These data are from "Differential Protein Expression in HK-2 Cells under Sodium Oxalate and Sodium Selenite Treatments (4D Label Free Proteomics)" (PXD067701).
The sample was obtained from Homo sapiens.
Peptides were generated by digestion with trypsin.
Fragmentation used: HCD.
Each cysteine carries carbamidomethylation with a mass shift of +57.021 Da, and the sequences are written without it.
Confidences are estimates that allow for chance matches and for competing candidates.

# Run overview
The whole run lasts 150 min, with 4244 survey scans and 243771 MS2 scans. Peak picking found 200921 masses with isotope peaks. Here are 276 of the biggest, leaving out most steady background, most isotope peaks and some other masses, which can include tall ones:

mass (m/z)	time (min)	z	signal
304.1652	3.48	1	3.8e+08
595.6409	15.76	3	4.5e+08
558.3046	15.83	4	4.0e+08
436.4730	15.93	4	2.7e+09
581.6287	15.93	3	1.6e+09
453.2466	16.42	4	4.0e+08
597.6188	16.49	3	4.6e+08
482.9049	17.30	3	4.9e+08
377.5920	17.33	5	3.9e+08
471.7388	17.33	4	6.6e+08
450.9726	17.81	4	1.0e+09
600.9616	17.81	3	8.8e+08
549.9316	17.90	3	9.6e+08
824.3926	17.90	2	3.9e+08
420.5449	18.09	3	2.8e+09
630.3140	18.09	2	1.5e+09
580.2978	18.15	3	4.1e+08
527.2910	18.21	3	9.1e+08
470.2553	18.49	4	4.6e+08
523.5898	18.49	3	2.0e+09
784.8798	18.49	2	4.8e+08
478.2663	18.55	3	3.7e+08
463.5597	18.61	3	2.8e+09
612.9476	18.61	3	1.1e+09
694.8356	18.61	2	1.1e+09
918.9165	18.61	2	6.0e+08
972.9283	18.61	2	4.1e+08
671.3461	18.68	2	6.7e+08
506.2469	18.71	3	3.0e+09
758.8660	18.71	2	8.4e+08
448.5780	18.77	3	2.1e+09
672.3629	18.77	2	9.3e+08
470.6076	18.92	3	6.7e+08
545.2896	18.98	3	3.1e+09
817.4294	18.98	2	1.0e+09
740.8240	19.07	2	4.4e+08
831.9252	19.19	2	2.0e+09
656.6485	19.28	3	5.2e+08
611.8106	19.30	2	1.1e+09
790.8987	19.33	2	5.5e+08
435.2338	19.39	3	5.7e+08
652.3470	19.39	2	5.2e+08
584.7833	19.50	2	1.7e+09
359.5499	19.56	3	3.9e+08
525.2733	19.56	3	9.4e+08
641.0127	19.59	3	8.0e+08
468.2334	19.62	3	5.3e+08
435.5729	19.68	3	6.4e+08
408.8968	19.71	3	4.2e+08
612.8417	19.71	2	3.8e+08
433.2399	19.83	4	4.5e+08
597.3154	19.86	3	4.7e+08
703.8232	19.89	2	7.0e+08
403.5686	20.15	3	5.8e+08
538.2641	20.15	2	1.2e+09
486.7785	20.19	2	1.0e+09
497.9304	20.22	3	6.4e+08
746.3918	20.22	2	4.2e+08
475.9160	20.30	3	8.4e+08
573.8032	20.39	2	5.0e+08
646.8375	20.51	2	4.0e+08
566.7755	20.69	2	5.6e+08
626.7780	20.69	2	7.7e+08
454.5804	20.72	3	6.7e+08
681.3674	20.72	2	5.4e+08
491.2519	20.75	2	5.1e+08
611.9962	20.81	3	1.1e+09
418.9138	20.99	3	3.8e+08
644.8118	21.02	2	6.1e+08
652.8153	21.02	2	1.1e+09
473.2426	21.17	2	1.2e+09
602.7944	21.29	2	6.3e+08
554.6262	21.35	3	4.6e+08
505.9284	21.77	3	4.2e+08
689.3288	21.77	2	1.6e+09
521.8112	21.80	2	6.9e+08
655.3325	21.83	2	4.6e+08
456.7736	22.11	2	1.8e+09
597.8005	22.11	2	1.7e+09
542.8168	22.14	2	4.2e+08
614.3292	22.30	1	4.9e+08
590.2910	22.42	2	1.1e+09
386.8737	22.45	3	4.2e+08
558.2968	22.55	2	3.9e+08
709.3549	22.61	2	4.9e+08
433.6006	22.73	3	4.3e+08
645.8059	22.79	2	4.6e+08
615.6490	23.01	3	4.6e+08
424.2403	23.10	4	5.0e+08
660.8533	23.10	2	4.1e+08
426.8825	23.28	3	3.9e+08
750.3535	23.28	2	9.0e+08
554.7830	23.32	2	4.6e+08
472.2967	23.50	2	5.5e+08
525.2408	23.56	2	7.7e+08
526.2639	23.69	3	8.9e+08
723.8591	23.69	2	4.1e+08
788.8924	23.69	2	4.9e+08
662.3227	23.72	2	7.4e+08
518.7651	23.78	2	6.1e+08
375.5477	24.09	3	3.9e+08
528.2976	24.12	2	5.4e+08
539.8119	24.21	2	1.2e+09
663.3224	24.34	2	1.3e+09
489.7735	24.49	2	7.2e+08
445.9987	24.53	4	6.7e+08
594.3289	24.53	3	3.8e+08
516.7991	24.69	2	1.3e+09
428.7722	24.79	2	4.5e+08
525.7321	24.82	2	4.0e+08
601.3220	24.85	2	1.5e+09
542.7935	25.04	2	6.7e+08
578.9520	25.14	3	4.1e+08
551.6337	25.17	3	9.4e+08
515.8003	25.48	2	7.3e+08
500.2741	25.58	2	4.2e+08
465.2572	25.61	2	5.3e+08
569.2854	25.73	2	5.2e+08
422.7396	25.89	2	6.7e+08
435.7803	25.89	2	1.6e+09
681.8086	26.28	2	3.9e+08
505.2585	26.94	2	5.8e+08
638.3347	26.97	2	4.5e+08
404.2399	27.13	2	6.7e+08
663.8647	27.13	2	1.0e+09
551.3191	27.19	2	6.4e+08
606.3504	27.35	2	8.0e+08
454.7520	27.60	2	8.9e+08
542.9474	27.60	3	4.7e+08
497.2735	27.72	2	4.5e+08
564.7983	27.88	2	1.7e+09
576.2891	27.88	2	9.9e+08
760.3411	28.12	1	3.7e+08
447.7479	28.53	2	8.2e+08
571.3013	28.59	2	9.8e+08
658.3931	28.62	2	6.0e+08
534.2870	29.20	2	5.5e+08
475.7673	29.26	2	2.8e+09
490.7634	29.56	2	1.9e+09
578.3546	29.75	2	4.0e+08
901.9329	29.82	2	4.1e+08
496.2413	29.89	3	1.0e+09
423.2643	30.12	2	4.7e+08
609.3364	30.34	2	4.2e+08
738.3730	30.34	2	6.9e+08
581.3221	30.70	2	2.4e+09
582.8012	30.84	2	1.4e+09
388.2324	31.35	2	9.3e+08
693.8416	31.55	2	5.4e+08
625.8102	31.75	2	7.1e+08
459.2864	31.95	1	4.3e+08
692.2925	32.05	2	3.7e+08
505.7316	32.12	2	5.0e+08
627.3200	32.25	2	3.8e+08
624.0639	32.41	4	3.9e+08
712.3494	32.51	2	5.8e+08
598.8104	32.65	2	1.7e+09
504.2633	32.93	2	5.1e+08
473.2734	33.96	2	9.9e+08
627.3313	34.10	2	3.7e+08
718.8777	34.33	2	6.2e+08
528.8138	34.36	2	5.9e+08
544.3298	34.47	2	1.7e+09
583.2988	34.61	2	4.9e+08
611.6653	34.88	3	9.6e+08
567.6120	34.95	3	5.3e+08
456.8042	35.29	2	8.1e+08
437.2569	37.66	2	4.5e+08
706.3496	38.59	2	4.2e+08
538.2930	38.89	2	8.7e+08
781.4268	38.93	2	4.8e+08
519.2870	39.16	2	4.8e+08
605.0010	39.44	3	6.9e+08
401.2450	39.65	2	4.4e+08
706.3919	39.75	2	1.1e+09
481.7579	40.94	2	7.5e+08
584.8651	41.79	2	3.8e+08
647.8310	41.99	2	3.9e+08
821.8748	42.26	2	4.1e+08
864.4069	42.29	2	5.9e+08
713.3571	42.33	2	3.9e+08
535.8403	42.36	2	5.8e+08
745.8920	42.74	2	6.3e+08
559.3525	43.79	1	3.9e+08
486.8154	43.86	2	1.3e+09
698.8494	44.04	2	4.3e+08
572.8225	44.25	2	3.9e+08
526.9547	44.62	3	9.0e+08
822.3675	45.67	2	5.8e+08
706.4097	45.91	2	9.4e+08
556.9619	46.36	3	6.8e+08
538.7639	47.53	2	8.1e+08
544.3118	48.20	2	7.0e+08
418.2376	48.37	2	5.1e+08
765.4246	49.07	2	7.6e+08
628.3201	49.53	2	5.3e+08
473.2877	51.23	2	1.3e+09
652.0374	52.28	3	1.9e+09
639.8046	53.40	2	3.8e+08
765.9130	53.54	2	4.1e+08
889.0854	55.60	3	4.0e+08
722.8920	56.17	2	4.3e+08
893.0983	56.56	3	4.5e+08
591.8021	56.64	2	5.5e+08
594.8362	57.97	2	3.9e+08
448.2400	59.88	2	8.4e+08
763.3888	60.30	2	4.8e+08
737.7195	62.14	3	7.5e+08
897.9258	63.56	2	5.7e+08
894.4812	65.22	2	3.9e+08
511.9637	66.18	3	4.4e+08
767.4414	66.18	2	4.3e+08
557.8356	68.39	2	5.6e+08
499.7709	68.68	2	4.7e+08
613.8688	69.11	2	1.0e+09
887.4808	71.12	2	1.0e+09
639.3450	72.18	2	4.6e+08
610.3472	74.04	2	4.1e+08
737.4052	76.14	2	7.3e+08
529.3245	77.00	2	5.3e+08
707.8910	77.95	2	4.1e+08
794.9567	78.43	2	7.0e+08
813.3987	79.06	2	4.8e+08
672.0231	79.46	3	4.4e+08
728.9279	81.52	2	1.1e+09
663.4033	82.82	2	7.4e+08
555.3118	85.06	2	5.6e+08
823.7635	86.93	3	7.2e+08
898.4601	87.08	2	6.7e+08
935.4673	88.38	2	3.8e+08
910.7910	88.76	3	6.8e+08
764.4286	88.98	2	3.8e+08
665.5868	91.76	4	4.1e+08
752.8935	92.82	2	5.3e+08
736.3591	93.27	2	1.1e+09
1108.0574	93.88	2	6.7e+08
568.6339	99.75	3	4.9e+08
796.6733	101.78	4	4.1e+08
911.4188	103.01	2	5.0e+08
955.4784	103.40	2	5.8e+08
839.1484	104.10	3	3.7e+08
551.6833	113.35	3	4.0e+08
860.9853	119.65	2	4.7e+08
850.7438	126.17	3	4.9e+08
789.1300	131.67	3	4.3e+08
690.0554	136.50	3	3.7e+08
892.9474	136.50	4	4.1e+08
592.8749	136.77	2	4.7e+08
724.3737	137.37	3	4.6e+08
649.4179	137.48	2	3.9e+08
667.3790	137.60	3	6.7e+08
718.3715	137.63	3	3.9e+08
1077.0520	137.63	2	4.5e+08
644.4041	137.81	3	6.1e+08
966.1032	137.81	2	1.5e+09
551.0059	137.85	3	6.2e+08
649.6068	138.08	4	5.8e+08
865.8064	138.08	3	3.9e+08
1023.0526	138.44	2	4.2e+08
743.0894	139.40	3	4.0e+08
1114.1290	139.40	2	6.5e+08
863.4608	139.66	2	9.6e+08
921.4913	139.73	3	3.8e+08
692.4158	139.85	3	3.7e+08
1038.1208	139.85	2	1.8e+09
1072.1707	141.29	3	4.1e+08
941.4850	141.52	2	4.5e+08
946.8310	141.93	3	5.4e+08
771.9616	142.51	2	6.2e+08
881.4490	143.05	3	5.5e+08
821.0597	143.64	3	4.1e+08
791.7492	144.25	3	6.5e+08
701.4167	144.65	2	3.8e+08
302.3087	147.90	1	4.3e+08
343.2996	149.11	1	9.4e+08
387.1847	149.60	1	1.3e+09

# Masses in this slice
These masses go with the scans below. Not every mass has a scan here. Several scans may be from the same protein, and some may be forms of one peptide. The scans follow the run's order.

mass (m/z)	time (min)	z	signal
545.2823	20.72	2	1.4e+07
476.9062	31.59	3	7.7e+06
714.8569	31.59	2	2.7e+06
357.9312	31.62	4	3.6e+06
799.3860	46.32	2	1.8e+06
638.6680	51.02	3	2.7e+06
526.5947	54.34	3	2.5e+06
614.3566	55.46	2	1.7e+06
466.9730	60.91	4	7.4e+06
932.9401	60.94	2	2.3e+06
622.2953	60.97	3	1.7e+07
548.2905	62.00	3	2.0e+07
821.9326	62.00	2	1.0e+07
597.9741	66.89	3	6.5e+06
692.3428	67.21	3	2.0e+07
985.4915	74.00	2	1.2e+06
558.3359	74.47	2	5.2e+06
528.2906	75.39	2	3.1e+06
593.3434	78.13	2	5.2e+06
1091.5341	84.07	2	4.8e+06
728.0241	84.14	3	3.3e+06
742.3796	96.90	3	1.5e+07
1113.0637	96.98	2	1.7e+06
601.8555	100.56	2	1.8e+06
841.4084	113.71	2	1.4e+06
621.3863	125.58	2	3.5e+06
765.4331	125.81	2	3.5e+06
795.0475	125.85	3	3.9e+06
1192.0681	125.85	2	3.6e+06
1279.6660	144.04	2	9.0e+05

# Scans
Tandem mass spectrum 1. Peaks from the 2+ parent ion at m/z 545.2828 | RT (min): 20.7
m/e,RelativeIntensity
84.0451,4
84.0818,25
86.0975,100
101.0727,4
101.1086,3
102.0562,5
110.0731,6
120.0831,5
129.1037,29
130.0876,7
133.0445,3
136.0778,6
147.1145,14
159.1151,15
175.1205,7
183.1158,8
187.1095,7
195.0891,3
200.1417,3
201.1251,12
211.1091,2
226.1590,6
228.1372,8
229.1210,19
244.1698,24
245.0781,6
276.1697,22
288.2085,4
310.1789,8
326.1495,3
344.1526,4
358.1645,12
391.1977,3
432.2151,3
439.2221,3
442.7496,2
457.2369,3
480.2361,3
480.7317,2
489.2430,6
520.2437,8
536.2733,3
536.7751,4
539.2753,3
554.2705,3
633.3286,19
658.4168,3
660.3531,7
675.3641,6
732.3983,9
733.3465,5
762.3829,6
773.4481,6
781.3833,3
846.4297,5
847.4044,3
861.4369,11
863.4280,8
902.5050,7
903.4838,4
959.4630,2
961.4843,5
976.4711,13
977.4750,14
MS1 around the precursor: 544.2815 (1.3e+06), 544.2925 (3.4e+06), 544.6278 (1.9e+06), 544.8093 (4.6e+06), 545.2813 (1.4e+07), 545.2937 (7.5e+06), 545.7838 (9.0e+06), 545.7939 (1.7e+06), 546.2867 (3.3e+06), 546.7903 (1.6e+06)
Leading candidate: IDEVIEDTR (confidence 99%)
From: Myoferlin (MYOF, Q9NZM1)
Assigned peaks:
84.0451: imm. E-H2O
86.0975: imm. L/I
102.0562: imm. E
175.1205: y1
201.1251: a2
211.1091: b2-H2O
229.1210: b2
245.0781: int(DE)
276.1697: y2
358.1645: b3
391.1977: y3
439.2221: b4-H2O
457.2369: b4
520.2437: y4
536.2733: prec-H2O++
633.3286: y5
732.3983: y6
861.4369: y7
976.4711: y8
977.4750: y8 isotope

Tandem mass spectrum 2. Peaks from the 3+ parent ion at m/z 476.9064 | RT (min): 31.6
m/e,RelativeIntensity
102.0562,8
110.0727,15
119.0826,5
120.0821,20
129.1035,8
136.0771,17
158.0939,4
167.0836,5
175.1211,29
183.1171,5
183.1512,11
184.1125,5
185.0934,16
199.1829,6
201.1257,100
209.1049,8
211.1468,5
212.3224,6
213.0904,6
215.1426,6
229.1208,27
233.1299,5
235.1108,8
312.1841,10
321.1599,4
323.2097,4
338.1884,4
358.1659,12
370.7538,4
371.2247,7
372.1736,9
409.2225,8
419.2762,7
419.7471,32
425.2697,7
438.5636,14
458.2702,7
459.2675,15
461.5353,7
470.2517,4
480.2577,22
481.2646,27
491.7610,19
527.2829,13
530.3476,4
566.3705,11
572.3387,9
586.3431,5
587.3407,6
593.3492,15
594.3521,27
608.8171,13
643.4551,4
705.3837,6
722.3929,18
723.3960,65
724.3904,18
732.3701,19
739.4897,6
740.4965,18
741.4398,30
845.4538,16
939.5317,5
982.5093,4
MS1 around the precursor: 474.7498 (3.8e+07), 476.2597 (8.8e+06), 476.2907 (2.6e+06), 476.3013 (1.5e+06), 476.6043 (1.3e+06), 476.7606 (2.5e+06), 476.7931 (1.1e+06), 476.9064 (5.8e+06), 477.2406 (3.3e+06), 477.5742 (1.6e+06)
Leading candidate: DPYAHICFLHR (confidence 99%)
From: Myoferlin (MYOF, Q9NZM1)
Assigned peaks:
110.0727: imm. H
120.0821: imm. F
136.0771: imm. Y
158.0939: y1-NH3
175.1211: y1
185.0934: a2
213.0904: b2
312.1841: y2
372.1736: int(YAH)
425.2697: y3
438.5636: y10+++
491.7610: y7++
527.2829: y8++
572.3387: y4
608.8171: y9++
732.3701: y5
845.4538: y6
982.5093: y7

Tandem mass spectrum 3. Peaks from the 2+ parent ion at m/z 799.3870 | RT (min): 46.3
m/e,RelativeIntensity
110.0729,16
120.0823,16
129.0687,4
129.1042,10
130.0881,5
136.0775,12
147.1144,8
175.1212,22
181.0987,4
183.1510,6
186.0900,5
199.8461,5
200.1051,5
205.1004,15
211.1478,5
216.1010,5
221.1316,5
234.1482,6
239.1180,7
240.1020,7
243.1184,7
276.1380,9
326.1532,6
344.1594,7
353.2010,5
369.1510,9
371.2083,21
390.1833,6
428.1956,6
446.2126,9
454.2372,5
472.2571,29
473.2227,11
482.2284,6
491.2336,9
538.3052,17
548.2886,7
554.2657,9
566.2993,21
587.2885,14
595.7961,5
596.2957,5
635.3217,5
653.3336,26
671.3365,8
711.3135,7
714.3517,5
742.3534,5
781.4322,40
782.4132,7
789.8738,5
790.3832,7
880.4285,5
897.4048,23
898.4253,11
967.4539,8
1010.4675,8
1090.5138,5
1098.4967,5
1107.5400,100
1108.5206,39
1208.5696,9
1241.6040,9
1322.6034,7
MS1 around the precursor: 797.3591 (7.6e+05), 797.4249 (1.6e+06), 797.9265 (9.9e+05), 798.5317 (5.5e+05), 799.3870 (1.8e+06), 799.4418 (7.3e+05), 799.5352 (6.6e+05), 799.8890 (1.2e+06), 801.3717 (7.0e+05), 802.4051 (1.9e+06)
Leading candidate: FGANTPIVSCNFDR (confidence 99%)
From: Myoferlin (MYOF, Q9NZM1)
Assigned peaks:
120.0823: imm. F
175.1212: y1
205.1004: b2
276.1380: b3
344.1594: int(GANT)
390.1833: b4
473.2227: b5-H2O
491.2336: b5
554.2657: y9++
595.7961: y10-H2O++
596.2957: y10-NH3++
782.4132: b8-H2O
790.3832: prec-H2O++
897.4048: y7
1010.4675: y8
1090.5138: y9-NH3
1107.5400: y9
1208.5696: y10
1322.6034: y11

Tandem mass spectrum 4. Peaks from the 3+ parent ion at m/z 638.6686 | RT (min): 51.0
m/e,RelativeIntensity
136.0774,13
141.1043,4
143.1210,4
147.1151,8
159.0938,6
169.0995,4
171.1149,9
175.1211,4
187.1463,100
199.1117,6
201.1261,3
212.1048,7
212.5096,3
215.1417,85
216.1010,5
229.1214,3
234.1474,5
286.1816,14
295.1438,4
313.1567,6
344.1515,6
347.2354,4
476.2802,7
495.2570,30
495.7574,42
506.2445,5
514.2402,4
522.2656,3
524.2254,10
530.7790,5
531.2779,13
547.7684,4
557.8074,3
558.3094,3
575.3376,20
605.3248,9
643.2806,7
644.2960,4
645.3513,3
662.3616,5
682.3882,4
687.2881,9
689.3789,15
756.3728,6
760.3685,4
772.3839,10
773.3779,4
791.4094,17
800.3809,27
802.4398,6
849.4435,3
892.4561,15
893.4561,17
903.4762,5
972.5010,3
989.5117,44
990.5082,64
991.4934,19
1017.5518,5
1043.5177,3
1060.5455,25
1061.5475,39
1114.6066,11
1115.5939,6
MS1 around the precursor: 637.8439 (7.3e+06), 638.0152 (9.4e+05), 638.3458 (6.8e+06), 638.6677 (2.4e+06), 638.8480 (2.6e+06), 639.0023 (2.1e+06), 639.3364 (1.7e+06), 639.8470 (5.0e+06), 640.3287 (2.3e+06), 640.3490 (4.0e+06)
Leading candidate: DRDHYIPNTLNPVFGR (confidence 99%)
From: Myoferlin (MYOF, Q9NZM1)
Assigned peaks:
136.0774: imm. Y
175.1211: y1
344.1515: b5++
506.2445: b8++
524.2254: b4
547.7684: b9-H2O++
557.8074: y10++
558.3094: y5-NH3
575.3376: y5
687.2881: b5
689.3789: y6
772.3839: a6
800.3809: b6
1017.5518: y9
1114.6066: y10

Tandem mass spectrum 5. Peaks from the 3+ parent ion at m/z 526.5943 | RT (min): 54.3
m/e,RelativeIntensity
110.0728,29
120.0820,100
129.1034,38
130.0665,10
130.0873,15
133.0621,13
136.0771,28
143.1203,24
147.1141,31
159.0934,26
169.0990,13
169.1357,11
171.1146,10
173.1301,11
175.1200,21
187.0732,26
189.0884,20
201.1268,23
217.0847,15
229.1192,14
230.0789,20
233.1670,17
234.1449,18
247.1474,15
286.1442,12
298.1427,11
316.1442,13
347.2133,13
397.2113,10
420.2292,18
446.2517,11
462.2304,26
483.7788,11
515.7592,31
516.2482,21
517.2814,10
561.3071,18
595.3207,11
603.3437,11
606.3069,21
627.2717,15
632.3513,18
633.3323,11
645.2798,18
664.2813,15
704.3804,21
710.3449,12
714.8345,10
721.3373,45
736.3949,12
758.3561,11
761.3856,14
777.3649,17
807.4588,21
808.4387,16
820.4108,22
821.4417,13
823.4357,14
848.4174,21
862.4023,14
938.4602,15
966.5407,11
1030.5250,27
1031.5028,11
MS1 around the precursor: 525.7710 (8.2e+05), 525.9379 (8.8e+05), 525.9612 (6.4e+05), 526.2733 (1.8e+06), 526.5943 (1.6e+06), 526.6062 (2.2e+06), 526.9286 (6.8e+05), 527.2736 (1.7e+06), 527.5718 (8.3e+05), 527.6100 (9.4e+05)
Leading candidate: EKEEEIVDWWSK (confidence 99%)
From: Myoferlin (MYOF, Q9NZM1)
Assigned peaks:
129.1034: y1-H2O
130.0873: y1-NH3
147.1141: y1
159.0934: imm. W
234.1449: y2
420.2292: y3
606.3069: y4
627.2717: b5-H2O
645.2798: b5
721.3373: y5
758.3561: b6
820.4108: y6

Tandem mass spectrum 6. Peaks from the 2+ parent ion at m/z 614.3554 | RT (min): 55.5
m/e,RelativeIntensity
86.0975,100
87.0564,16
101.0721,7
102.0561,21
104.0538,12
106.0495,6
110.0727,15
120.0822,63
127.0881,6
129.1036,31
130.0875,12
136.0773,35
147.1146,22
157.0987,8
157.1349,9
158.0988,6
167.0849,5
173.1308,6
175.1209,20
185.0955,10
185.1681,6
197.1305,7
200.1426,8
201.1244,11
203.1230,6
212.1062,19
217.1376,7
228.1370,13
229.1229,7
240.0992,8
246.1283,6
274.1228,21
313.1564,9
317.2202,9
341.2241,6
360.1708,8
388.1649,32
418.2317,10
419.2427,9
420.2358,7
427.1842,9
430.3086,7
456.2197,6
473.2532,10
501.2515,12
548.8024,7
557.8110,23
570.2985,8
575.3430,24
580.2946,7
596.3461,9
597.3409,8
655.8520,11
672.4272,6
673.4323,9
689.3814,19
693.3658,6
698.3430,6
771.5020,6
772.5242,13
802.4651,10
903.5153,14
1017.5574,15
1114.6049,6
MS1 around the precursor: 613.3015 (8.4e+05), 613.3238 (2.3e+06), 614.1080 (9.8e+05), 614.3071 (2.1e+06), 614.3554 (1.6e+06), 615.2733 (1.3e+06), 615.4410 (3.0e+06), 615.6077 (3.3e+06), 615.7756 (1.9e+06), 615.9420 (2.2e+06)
Relative to scan 4, this peptide measures about 686.29 Da lighter. The peaks in common include that scan's y1, y6, y9, y10 and y10++.
Leading candidate: IPNTLNPVFGR (confidence 99%)
From: Myoferlin (MYOF, Q9NZM1)
Assigned peaks:
86.0975: imm. L/I
87.0564: imm. N
120.0822: imm. F
175.1209: y1
313.1564: int(PNT)
548.8024: y10-H2O++
557.8110: y10++
689.3814: y6
802.4651: y7
903.5153: y8
1017.5574: y9
1114.6049: y10

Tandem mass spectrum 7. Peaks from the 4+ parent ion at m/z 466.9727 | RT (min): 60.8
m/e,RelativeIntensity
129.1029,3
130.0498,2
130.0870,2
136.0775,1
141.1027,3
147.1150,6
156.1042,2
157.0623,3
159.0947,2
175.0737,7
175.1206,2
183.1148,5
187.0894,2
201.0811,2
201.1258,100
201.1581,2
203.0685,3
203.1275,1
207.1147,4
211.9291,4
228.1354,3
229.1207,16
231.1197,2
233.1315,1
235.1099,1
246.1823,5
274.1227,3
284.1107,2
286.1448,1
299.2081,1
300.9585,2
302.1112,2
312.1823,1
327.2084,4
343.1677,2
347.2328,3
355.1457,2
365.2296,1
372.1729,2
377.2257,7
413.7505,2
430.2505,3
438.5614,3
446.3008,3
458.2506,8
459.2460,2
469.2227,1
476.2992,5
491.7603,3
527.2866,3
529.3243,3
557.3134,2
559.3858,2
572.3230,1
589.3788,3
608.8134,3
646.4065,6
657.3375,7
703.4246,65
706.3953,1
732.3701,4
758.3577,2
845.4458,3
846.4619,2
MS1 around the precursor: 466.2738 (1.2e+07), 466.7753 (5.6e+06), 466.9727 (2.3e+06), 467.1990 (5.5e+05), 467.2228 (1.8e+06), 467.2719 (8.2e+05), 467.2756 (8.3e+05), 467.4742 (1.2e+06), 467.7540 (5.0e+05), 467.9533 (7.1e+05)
Relative to scan 2, this peptide measures about 436.16 Da heavier. The peaks in common include scan 2's y1, y2, y5, y6, y7++, y8++, y9++ and y10+++.
Leading candidate: DSFSDPYAHICFLHR (confidence 90%)
From: Myoferlin (MYOF, Q9NZM1)
Assigned peaks:
136.0775: imm. Y
175.0737: a2
175.1206: y1
203.0685: b2
312.1823: y2
438.5614: y10+++
491.7603: y7++
527.2866: y8++
608.8134: y9++
657.3375: y10++
732.3701: y5
758.3577: y12++
845.4458: y6

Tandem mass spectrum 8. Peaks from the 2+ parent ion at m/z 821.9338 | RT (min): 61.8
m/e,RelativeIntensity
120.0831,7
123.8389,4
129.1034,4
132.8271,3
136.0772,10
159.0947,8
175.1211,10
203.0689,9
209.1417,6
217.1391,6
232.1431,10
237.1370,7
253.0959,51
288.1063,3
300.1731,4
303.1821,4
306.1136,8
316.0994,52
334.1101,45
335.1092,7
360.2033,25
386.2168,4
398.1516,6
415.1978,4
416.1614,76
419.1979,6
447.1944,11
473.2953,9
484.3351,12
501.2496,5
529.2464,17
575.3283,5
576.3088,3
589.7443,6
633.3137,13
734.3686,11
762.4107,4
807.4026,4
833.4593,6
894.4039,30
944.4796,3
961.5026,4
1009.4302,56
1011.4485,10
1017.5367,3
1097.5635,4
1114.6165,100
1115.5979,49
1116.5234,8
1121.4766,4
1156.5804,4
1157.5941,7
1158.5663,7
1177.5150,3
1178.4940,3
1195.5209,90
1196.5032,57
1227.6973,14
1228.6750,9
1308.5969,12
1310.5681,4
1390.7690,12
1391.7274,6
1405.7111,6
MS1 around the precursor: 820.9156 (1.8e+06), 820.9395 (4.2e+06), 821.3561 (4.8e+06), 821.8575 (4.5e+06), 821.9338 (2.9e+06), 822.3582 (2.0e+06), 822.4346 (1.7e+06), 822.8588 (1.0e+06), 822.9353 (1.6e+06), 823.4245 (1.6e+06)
Compared with scan 4, this peptide measures about 271.13 Da lighter. Recurring here: scan 4's y1 and y10. Shifted by that mass: that scan's b4 to 253.0959 (b2 here), b5 to 416.1614 (b3 here), b6 to 529.2464 (b4 here).
Leading candidate: DHYIPNTLNPVFGR (confidence 99%)
From: Myoferlin (MYOF, Q9NZM1)
Assigned peaks:
120.0831: imm. F
136.0772: imm. Y
175.1211: y1
232.1431: y2
253.0959: b2
398.1516: b3-H2O
416.1614: b3
501.2496: a4
529.2464: b4
1114.6165: y10
1227.6973: y11
1390.7690: y12
Further peaks fit a co-eluting peptide: DSMIWDCTCIGAGR (2+, m/z 821.36): b2 203.0689, y3 303.1821, b3 334.1101, y4 360.2033, b4 447.1944, y7 734.3686, y8 894.4039, y9 1009.4302, y11 1308.5969

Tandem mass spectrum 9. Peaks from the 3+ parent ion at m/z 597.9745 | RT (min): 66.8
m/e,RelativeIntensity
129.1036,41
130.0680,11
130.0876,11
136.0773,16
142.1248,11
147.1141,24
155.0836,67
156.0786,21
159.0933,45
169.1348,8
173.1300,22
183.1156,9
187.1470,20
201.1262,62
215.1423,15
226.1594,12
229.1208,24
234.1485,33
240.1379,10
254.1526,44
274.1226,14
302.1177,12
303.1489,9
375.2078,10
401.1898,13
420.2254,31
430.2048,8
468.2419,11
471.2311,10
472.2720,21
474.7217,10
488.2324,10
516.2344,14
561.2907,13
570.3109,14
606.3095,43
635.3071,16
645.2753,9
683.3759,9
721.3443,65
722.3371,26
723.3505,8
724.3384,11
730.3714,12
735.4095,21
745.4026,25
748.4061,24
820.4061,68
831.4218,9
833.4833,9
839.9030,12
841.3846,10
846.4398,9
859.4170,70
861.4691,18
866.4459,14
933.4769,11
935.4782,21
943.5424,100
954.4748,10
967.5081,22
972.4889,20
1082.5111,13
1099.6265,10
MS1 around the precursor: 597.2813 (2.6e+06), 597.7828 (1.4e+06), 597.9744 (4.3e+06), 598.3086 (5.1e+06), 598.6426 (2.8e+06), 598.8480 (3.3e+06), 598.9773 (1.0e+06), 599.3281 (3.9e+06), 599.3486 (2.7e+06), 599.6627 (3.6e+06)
Compared with scan 5, the neutral mass is about 214.14 Da heavier. Recurring here: that scan's y1, y2, y3, y4, y5 and y6. Moved by the same mass: that scan's b5 to 859.4170 (b7 here), b6 to 972.4889 (b8 here).
Leading candidate: LTEKEEEIVDWWSK (confidence 99%)
From: Myoferlin (MYOF, Q9NZM1)
Assigned peaks:
129.1036: y1-H2O
130.0876: y1-NH3
147.1141: y1
159.0933: imm. W
187.1470: a2
215.1423: b2
234.1485: y2
420.2254: y3
430.2048: b7++
472.2720: b4
516.2344: int(EKEE)
606.3095: y4
721.3443: y5
730.3714: b6
820.4061: y6
831.4218: a7
839.9030: y13++
841.3846: b7-H2O
859.4170: b7
933.4769: y7
954.4748: b8-H2O
972.4889: b8

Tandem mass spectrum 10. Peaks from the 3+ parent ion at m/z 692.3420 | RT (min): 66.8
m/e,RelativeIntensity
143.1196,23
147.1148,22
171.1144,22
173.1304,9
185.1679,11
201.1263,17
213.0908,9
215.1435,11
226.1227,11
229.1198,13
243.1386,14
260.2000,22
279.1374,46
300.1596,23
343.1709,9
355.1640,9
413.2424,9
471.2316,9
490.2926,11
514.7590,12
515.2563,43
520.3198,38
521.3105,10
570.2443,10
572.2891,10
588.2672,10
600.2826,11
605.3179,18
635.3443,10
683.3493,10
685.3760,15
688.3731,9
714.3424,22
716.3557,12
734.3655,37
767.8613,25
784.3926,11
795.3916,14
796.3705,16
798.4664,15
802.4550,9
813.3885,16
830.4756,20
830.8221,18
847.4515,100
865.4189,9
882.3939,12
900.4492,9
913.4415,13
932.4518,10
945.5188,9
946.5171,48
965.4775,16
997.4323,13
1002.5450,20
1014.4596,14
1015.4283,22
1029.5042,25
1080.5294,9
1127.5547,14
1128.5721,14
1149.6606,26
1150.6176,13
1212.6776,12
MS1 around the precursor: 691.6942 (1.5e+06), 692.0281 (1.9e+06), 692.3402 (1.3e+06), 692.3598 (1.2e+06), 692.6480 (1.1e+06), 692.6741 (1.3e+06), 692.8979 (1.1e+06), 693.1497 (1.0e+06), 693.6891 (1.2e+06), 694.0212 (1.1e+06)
Leading candidate: GLELQPQDNN[+0.9840]GLCDPYIK (confidence 85%) / something else (confidence 15%)
From: Myoferlin (MYOF, Q9NZM1)
Assigned peaks:
143.1196: a2
147.1148: y1
171.1144: b2
260.2000: y2
300.1596: b3
413.2424: b4
520.3198: y4
635.3443: y5
767.8613: y13++
795.3916: y6
965.4775: y8
1080.5294: y9

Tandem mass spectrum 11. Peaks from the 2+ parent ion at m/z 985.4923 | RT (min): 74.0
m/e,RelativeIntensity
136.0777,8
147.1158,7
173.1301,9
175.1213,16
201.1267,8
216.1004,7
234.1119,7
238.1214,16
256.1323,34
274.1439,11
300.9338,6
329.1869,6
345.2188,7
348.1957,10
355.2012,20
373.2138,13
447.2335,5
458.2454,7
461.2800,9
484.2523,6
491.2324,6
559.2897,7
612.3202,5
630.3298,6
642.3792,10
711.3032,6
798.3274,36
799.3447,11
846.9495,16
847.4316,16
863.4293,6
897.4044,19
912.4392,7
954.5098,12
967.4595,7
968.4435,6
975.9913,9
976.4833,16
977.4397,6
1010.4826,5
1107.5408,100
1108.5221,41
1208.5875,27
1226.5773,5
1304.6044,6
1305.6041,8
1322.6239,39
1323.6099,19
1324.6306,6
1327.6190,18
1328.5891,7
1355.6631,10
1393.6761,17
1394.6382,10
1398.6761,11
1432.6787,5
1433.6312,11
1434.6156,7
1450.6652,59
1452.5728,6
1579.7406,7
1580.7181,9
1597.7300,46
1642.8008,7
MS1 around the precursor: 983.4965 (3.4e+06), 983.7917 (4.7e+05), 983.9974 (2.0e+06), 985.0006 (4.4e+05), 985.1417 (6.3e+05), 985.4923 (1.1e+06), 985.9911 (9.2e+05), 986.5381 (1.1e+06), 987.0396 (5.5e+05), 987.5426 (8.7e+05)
Against scan 3, this peptide measures about 372.21 Da heavier. Recurring here: that scan's y1, y7, y8, y9, y10 and y11. Moved by the same mass: scan 3's b5 to 863.4293 (b9 here).
Leading candidate: ATTVFGANTPIVSCNFDR (confidence 99%)
From: Myoferlin (MYOF, Q9NZM1)
Assigned peaks:
173.1301: int(TV-CO)
175.1213: y1
201.1267: int(TV)
216.1004: int(NT)
256.1323: b3-H2O
274.1439: b3
345.2188: a4
348.1957: int(TVF)
355.2012: b4-H2O
373.2138: b4
559.2897: b6-H2O
630.3298: b7-H2O
711.3032: y5
798.3274: y6
863.4293: b9
897.4044: y7
976.4833: prec-H2O++
1010.4826: y8
1107.5408: y9
1208.5875: y10
1304.6044: y11-H2O
1305.6041: y11-NH3
1322.6239: y11
1393.6761: y12
1432.6787: y13-H2O
1450.6652: y13
1579.7406: y14-H2O
1580.7181: y14-NH3

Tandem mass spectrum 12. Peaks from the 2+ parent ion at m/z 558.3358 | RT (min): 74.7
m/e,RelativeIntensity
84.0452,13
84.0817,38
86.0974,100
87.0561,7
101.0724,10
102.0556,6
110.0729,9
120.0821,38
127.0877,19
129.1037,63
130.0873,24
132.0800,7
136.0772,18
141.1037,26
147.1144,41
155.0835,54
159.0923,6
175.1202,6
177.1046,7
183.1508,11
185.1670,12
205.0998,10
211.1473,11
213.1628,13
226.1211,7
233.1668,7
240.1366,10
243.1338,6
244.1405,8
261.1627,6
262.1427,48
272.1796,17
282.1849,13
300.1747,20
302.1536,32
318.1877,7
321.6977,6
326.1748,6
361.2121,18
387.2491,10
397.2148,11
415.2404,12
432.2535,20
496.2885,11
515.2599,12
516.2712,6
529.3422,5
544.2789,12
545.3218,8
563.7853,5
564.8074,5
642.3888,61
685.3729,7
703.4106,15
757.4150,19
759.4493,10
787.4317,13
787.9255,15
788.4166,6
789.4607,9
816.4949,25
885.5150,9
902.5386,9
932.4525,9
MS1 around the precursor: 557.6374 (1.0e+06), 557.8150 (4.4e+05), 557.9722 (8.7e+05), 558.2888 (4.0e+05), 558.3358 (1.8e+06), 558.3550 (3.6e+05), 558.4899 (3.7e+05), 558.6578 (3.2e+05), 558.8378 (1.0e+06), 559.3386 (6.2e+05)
Leading candidate: IWLGLSAVEK (confidence 30%) / something else (confidence 70%)
From: Myoferlin (MYOF, Q9NZM1), if the peptide is right
Assigned peaks:
84.0452: imm. E-H2O
84.0817: imm. K-NH3
86.0974: imm. L/I
102.0556: imm. E
129.1037: y1-H2O
130.0873: y1-NH3
147.1144: y1
159.0923: imm. W
272.1796: a2
300.1747: b2
516.2712: y5-NH3
703.4106: y7
816.4949: y8

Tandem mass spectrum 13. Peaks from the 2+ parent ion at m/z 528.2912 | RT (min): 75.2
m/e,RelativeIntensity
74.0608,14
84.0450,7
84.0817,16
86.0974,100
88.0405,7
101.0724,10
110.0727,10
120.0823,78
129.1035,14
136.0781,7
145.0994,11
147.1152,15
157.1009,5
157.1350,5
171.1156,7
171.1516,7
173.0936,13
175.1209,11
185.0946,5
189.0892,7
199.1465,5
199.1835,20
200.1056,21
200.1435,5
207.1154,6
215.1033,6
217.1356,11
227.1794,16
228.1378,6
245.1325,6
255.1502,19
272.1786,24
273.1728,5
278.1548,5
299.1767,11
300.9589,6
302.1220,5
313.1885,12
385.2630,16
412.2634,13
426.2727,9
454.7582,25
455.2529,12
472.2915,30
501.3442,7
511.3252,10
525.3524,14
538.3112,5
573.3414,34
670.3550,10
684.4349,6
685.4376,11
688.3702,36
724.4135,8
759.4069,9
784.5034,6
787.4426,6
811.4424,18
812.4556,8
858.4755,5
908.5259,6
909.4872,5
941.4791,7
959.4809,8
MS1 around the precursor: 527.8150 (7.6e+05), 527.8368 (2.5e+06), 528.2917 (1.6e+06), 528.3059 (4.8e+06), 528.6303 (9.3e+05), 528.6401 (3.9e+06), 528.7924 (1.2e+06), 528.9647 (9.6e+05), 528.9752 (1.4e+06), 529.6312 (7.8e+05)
Leading candidate: FPSSVLFMK (confidence 85%) / something else (confidence 15%)
From: Myoferlin (MYOF, Q9NZM1)
Assigned peaks:
84.0817: imm. K-NH3
86.0974: imm. L/I
120.0823: imm. F
129.1035: y1-H2O
147.1152: y1
217.1356: a2
245.1325: b2
278.1548: y2
454.7582: y8++
538.3112: y4
724.4135: y6
811.4424: y7

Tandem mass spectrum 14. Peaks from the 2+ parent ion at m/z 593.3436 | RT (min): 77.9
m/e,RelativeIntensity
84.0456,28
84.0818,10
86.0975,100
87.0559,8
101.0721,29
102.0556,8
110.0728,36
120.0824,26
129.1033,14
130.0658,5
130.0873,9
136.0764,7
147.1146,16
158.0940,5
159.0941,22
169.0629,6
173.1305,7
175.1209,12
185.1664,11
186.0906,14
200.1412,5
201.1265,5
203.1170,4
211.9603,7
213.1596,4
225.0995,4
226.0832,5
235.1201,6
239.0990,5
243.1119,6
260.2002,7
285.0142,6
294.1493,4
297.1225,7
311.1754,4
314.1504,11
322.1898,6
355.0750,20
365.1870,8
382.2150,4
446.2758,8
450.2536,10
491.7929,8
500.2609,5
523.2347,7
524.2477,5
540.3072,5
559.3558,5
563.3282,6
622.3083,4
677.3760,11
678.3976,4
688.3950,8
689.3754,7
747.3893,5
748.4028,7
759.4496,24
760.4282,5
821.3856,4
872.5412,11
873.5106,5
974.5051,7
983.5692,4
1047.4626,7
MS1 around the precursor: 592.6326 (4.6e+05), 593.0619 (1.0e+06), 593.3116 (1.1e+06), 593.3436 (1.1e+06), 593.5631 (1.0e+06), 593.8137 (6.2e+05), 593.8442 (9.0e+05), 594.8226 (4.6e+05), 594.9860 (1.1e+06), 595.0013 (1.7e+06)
Leading candidate: ANQLAELWLK (confidence 99%)
From: Myoferlin (MYOF, Q9NZM1)
Assigned peaks:
84.0456: imm. E-H2O
84.0818: imm. K-NH3
86.0975: imm. L/I
87.0559: imm. N
101.0721: imm. Q
102.0556: imm. E
129.1033: y1-H2O
130.0873: y1-NH3
147.1146: y1
158.0940: a2
159.0941: imm. W
169.0629: b2-NH3
186.0906: b2
260.2002: y2
297.1225: b3-NH3
314.1504: b3
446.2758: y3
491.7929: y8-H2O++
559.3558: y4
688.3950: y5
759.4496: y6
872.5412: y7
983.5692: y8-NH3

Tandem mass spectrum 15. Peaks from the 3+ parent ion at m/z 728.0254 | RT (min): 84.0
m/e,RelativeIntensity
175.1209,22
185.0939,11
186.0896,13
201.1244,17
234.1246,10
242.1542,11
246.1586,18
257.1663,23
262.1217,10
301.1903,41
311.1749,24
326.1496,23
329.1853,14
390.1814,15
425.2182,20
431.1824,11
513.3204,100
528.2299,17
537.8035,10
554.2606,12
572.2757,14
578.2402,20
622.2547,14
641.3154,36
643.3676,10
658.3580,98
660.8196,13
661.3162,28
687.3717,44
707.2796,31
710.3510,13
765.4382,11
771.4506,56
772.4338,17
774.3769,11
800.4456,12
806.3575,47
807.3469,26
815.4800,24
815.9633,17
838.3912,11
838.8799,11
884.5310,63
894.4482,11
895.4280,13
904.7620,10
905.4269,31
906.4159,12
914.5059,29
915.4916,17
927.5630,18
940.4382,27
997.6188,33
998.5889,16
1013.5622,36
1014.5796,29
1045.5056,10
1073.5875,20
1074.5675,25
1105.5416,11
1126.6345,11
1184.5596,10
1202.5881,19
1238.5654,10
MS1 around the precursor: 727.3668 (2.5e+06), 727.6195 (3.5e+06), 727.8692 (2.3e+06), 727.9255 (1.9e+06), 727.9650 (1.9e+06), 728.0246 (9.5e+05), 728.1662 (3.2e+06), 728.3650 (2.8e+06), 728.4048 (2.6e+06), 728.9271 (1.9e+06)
Leading candidate: NFQMASITSPSLVVECGGER (confidence 90%)
From: Myoferlin (MYOF, Q9NZM1)
Assigned peaks:
175.1209: y1
234.1246: a2
262.1217: b2
390.1814: b3
578.2402: y5
707.2796: y6
774.3769: b7-H2O
806.3575: y7
905.4269: y8
1105.5416: y10
1202.5881: y11

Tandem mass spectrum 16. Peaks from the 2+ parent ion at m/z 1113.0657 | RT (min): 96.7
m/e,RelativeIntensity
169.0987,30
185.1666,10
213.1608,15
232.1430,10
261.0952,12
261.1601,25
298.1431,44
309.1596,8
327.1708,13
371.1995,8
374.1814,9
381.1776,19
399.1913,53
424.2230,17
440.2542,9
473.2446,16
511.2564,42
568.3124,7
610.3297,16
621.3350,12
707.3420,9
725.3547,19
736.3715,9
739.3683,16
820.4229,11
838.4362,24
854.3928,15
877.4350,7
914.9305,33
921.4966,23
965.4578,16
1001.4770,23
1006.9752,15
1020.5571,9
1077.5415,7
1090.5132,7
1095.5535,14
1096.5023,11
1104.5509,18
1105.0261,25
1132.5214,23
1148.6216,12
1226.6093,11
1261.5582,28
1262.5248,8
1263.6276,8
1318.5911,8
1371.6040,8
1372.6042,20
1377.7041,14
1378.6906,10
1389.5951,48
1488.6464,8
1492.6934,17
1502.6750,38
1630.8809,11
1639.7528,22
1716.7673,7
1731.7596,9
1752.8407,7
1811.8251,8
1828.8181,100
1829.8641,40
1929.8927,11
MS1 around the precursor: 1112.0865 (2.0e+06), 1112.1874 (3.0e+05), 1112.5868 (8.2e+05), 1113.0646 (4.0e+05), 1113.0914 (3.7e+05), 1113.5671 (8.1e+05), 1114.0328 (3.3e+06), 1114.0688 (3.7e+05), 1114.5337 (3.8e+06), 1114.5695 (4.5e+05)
Leading candidate: VIMELFDNDQVGKDEFLGR (confidence 99%)
From: Myoferlin (MYOF, Q9NZM1)
Assigned peaks:
185.1666: a2
213.1608: b2
232.1430: y2
473.2446: b4
568.3124: b5-H2O
621.3350: y5
736.3715: y6
921.4966: y8
1006.9752: y17++
1020.5571: y9
1104.5509: prec-NH3++
1148.6216: y10
1263.6276: y11
1492.6934: y13
1639.7528: y14
1716.7673: b15-NH3
1752.8407: y15

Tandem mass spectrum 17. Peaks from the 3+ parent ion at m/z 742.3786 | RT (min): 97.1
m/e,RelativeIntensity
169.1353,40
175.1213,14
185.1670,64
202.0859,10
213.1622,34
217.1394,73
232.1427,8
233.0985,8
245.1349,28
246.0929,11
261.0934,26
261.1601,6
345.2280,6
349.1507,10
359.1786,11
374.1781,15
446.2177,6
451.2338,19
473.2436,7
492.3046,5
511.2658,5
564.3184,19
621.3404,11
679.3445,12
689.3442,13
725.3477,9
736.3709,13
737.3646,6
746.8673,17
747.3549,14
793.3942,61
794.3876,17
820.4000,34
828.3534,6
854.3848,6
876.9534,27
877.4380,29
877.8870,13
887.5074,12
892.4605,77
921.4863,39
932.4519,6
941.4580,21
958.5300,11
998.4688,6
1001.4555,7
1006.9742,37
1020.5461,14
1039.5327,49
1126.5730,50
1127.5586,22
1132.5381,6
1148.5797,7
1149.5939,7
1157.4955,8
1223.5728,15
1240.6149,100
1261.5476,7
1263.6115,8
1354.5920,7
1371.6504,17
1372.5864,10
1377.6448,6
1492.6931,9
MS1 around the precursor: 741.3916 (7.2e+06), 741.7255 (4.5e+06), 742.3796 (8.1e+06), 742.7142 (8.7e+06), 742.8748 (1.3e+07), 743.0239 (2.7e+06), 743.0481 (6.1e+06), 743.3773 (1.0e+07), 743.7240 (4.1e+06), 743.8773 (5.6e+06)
Same neutral mass as scan 16, at another charge and at about the same time. The peaks in common include that scan's y2, y5, y6, y8, y9, y11, y13 and y17++.
Leading candidate: VIMELFDNDQVGKDEFLGR (confidence 99%)
From: Myoferlin (MYOF, Q9NZM1)
Assigned peaks:
175.1213: y1
185.1670: a2
213.1622: b2
232.1427: y2
345.2280: y3
374.1781: int(IME)
473.2436: b4
492.3046: y4
621.3404: y5
689.3442: y12++
736.3709: y6
746.8673: y13++
794.3876: b14-NH3++
820.4000: y14++
876.9534: y15++
921.4863: y8
932.4519: y16-H2O++
941.4580: y16++
998.4688: y17-NH3++
1006.9742: y17++
1020.5461: y9
1263.6115: y11
1492.6931: y13

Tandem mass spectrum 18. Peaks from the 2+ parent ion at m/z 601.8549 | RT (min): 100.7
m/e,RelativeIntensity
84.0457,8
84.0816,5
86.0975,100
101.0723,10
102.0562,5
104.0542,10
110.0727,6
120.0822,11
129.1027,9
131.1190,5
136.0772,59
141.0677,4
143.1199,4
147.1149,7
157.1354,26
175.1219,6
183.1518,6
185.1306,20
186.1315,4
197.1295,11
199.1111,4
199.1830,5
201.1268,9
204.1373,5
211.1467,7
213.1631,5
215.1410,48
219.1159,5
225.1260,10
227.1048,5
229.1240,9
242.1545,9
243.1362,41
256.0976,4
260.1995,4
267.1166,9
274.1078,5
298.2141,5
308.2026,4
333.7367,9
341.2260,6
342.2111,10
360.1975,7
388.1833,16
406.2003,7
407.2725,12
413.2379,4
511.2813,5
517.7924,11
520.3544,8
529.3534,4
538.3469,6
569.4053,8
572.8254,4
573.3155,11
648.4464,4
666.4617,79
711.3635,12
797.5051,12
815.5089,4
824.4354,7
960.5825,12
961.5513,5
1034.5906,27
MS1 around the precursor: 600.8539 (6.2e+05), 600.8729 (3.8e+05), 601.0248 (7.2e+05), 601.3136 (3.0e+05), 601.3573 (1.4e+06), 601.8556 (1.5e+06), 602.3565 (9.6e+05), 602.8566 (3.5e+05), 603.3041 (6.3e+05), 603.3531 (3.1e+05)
Leading candidate: ELYMPPLVIK (confidence 99%)
From: Myoferlin (MYOF, Q9NZM1)
Assigned peaks:
84.0457: imm. E-H2O
84.0816: imm. K-NH3
86.0975: imm. L/I
102.0562: a1
104.0542: imm. M
129.1027: y1-H2O
136.0772: imm. Y
147.1149: y1
183.1518: int(PL-CO)
211.1467: int(PL)
213.1631: int(LV)
215.1410: a2
225.1260: b2-H2O
243.1362: b2
260.1995: y2
308.2026: int(PPL)
333.7367: y6++
406.2003: b3
407.2725: int(PPLV)
520.3544: int(PPLVI)
569.4053: y5
666.4617: y6
797.5051: y7
960.5825: y8

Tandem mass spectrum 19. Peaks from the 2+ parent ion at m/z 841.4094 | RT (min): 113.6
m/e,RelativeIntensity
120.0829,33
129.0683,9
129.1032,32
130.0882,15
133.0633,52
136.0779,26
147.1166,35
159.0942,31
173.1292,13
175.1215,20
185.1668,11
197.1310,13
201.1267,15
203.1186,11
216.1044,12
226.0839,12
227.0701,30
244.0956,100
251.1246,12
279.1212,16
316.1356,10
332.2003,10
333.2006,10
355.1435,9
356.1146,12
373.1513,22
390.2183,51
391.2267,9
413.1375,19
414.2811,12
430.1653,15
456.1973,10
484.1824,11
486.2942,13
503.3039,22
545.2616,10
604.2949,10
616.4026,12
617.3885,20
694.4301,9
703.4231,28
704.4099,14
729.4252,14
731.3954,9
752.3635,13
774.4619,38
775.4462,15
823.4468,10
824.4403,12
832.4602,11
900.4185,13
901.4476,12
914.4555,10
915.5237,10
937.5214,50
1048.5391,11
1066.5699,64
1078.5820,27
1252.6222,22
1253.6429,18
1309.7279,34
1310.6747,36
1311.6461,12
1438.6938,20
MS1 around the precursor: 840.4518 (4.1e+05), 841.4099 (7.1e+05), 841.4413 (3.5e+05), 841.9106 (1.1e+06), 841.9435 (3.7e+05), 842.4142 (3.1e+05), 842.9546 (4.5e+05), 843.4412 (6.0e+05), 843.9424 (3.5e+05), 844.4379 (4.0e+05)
Leading candidate: DQEGWEYASLIGWK (confidence 99%)
From: Myoferlin (MYOF, Q9NZM1)
Assigned peaks:
129.1032: y1-H2O
130.0882: y1-NH3
136.0779: imm. Y
147.1166: y1
159.0942: imm. W
173.1292: int(SL-CO)
201.1267: int(SL)
226.0839: b2-H2O
227.0701: b2-NH3
244.0956: b2
316.1356: int(WE)
333.2006: y2
356.1146: b3-NH3
390.2183: y3
413.1375: b4-NH3
430.1653: b4
503.3039: y4
703.4231: y6
774.4619: y7
937.5214: y8
1066.5699: y9

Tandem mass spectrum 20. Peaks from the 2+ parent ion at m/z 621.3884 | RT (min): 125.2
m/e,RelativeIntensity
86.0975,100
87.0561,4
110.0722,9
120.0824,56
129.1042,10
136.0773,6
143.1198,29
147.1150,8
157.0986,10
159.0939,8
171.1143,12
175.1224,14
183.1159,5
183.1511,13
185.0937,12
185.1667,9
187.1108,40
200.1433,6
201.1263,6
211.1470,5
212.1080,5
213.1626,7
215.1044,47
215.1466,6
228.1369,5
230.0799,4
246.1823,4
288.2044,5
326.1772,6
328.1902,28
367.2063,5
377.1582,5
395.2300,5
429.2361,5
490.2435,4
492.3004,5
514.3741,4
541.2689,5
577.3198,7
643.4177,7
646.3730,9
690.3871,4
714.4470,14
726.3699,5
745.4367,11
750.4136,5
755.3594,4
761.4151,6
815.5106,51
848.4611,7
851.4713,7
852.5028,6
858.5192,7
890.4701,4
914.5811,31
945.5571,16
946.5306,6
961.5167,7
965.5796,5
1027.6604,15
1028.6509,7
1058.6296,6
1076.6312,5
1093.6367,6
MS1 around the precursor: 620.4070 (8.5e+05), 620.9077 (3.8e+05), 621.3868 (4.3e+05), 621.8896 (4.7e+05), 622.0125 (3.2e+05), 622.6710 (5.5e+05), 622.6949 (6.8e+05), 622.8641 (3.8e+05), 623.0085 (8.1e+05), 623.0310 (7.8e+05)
Leading candidate: DVLVTAELILR (confidence 99%)
From: Myoferlin (MYOF, Q9NZM1)
Assigned peaks:
86.0975: imm. L/I
175.1224: y1
183.1159: int(VT-H2O)
185.1667: int(VL-CO)
187.1108: a2
201.1263: int(VT)
213.1626: int(VL)
215.1044: b2
288.2044: y2
328.1902: b3
514.3741: y4
643.4177: y5
714.4470: y6
815.5106: y7
914.5811: y8
1027.6604: y9

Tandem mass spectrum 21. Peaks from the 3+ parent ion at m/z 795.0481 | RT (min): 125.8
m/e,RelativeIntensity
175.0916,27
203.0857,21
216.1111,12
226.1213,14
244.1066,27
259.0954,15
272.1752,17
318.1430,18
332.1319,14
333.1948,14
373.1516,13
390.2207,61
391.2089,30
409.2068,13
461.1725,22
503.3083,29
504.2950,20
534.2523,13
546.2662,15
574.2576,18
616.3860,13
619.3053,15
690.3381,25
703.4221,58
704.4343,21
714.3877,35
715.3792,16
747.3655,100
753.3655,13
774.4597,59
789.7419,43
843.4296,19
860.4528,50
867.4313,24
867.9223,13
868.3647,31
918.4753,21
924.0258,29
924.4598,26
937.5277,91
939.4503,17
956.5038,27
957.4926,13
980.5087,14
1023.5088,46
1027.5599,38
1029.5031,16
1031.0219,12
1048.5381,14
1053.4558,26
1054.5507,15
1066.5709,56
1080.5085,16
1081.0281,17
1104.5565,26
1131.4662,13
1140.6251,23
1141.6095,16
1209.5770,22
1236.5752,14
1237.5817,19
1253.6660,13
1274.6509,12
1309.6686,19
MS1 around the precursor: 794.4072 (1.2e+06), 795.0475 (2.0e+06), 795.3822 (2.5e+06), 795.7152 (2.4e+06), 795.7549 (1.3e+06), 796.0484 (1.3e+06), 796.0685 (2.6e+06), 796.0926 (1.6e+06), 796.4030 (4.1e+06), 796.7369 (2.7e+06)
Against scan 19, this peptide measures about 701.32 Da heavier. The peaks in common include that scan's y2, y3, y4, y6, y7, y8 and y9. Shifted by that mass: that scan's b4 to 1131.4662 (b10 here).
Leading candidate: AMEELQDQEGWEYASLIGWK (confidence 99%)
From: Myoferlin (MYOF, Q9NZM1)
Assigned peaks:
175.0916: a2
203.0857: b2
332.1319: b3
333.1948: y2
373.1516: int(EGW)
390.2207: y3
461.1725: b4
503.3083: y4
546.2662: a5
574.2576: b5
616.3860: y5
703.4221: y6
774.4597: y7
937.5277: y8
1048.5381: y9-H2O
1066.5709: y9
1131.4662: b10
1309.6686: y11

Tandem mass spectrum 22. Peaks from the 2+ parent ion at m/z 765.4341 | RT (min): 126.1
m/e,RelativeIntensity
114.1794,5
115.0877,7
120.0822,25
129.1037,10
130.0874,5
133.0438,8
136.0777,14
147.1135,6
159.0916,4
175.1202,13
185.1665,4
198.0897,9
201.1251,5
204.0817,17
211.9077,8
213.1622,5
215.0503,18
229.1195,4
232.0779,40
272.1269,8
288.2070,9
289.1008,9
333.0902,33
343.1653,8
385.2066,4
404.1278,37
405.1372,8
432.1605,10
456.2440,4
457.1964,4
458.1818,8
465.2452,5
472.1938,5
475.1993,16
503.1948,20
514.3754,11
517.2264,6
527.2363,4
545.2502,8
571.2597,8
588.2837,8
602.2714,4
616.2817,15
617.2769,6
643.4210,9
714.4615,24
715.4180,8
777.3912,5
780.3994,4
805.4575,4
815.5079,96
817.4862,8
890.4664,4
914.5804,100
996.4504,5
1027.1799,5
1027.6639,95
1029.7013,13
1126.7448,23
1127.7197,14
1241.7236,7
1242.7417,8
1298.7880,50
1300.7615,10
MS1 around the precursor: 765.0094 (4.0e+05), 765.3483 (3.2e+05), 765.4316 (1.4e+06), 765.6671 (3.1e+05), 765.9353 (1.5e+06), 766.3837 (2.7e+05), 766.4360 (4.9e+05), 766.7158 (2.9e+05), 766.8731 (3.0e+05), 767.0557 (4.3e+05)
Relative to scan 20, this peptide measures about 288.09 Da heavier. Shared peaks include that scan's y1, y2, y4, y5, y6, y7, y8 and y9. Moved by the same mass: that scan's b2 to 503.1948 (b5 here), b3 to 616.2817 (b6 here).
Leading candidate: ACGDVLVTAELILR (confidence 99%)
From: Myoferlin (MYOF, Q9NZM1)
Assigned peaks:
133.0438: imm. C(cam)
175.1202: y1
185.1665: int(VL-CO)
201.1251: int(VT)
204.0817: a2
213.1622: int(VL)
232.0779: b2
272.1269: int(GDV)
288.2070: y2
289.1008: b3
333.0902: int(CGD)
404.1278: b4
432.1605: int(CGDV)
475.1993: a5
503.1948: b5
514.3754: y4
588.2837: a6
616.2817: b6
643.4210: y5
714.4615: y6
815.5079: y7
914.5804: y8
1027.6639: y9
1126.7448: y10
1298.7880: y12

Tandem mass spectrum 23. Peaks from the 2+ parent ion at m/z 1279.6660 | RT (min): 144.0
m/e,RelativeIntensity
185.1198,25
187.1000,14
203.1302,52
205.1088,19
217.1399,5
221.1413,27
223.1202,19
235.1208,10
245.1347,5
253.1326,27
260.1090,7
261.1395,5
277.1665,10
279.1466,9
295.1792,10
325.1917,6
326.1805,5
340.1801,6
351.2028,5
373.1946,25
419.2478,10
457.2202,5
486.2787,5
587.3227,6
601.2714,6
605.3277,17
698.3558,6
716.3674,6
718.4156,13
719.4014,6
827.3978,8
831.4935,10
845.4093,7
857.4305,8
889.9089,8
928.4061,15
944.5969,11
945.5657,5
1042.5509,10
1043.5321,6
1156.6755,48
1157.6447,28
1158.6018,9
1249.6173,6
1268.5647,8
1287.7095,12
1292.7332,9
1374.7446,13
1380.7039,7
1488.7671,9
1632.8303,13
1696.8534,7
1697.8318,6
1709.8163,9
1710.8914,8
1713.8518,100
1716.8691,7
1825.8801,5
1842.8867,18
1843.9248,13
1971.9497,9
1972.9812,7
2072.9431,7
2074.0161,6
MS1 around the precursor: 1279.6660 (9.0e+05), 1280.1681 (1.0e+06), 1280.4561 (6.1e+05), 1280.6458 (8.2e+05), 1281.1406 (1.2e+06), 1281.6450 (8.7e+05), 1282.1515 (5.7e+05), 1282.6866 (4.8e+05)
Leading candidate: LMQLTEEPQNSMPDIIIWMIR (confidence 99%)
From: Myoferlin (MYOF, Q9NZM1)
Assigned peaks:
217.1399: a2
245.1347: b2
260.1090: int(MQ)
373.1946: b3
419.2478: y3
486.2787: b4
587.3227: b5
605.3277: y4
698.3558: b6-H2O
716.3674: b6
718.4156: y5
827.3978: b7-H2O
831.4935: y6
845.4093: b7
857.4305: y14++
944.5969: y7
1156.6755: y9
1287.7095: y10
1374.7446: y11
1488.7671: y12
1696.8534: y14-NH3
1709.8163: b15-H2O
1713.8518: y14
1825.8801: y15-NH3
1971.9497: y16

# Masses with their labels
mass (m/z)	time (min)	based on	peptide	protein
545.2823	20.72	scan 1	IDEVIEDTR	MYOF
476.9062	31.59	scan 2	DPYAHICFLHR	MYOF
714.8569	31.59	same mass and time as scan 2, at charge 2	DPYAHICFLHR	MYOF
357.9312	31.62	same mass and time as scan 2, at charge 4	DPYAHICFLHR	MYOF
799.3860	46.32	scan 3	FGANTPIVSCNFDR	MYOF
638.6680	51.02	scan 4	DRDHYIPNTLNPVFGR	MYOF
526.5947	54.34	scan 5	EKEEEIVDWWSK	MYOF
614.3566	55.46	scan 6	IPNTLNPVFGR	MYOF
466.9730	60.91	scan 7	DSFSDPYAHICFLHR	MYOF
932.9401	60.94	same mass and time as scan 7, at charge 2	DSFSDPYAHICFLHR	MYOF
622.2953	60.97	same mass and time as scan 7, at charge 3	DSFSDPYAHICFLHR	MYOF
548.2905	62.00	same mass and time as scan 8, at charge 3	DHYIPNTLNPVFGR	MYOF
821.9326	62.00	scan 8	DHYIPNTLNPVFGR	MYOF
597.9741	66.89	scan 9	LTEKEEEIVDWWSK	MYOF
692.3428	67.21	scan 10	GLELQPQDNN[+0.9840]GLCDPYIK	MYOF
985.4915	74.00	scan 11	ATTVFGANTPIVSCNFDR	MYOF
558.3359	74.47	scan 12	IWLGLSAVEK (only a guess)	MYOF, if the peptide is right
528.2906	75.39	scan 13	FPSSVLFMK	MYOF
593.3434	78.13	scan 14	ANQLAELWLK	MYOF
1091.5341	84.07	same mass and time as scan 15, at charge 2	NFQMASITSPSLVVECGGER	MYOF
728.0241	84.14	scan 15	NFQMASITSPSLVVECGGER	MYOF
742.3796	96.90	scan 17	VIMELFDNDQVGKDEFLGR	MYOF
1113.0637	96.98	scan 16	VIMELFDNDQVGKDEFLGR	MYOF
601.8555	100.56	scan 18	ELYMPPLVIK	MYOF
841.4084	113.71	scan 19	DQEGWEYASLIGWK	MYOF
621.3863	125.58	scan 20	DVLVTAELILR	MYOF
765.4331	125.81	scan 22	ACGDVLVTAELILR	MYOF
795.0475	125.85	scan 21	AMEELQDQEGWEYASLIGWK	MYOF
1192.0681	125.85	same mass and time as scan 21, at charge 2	AMEELQDQEGWEYASLIGWK	MYOF
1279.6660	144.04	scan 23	LMQLTEEPQNSMPDIIIWMIR	MYOF

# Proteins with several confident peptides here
- Scans 1, 2, 3, 4, 5, 6, 7, 8, 9, 10, 11, 13, 14, 15, 16, 17, 18, 19, 20, 21, 22 and 23: 21 peptides of Myoferlin (MYOF, Q9NZM1). These scans cover residues 684-693, 695-703, 761-781, 1041-1060, 1118-1135, 1157-1171, 1211-1229, 1259-1272, 1318-1337, 1352-1360, 1367-1376, 1443-1456, 1562-1579 and 1589-1604 of its 2061 residues. Scan 12 may belong here too.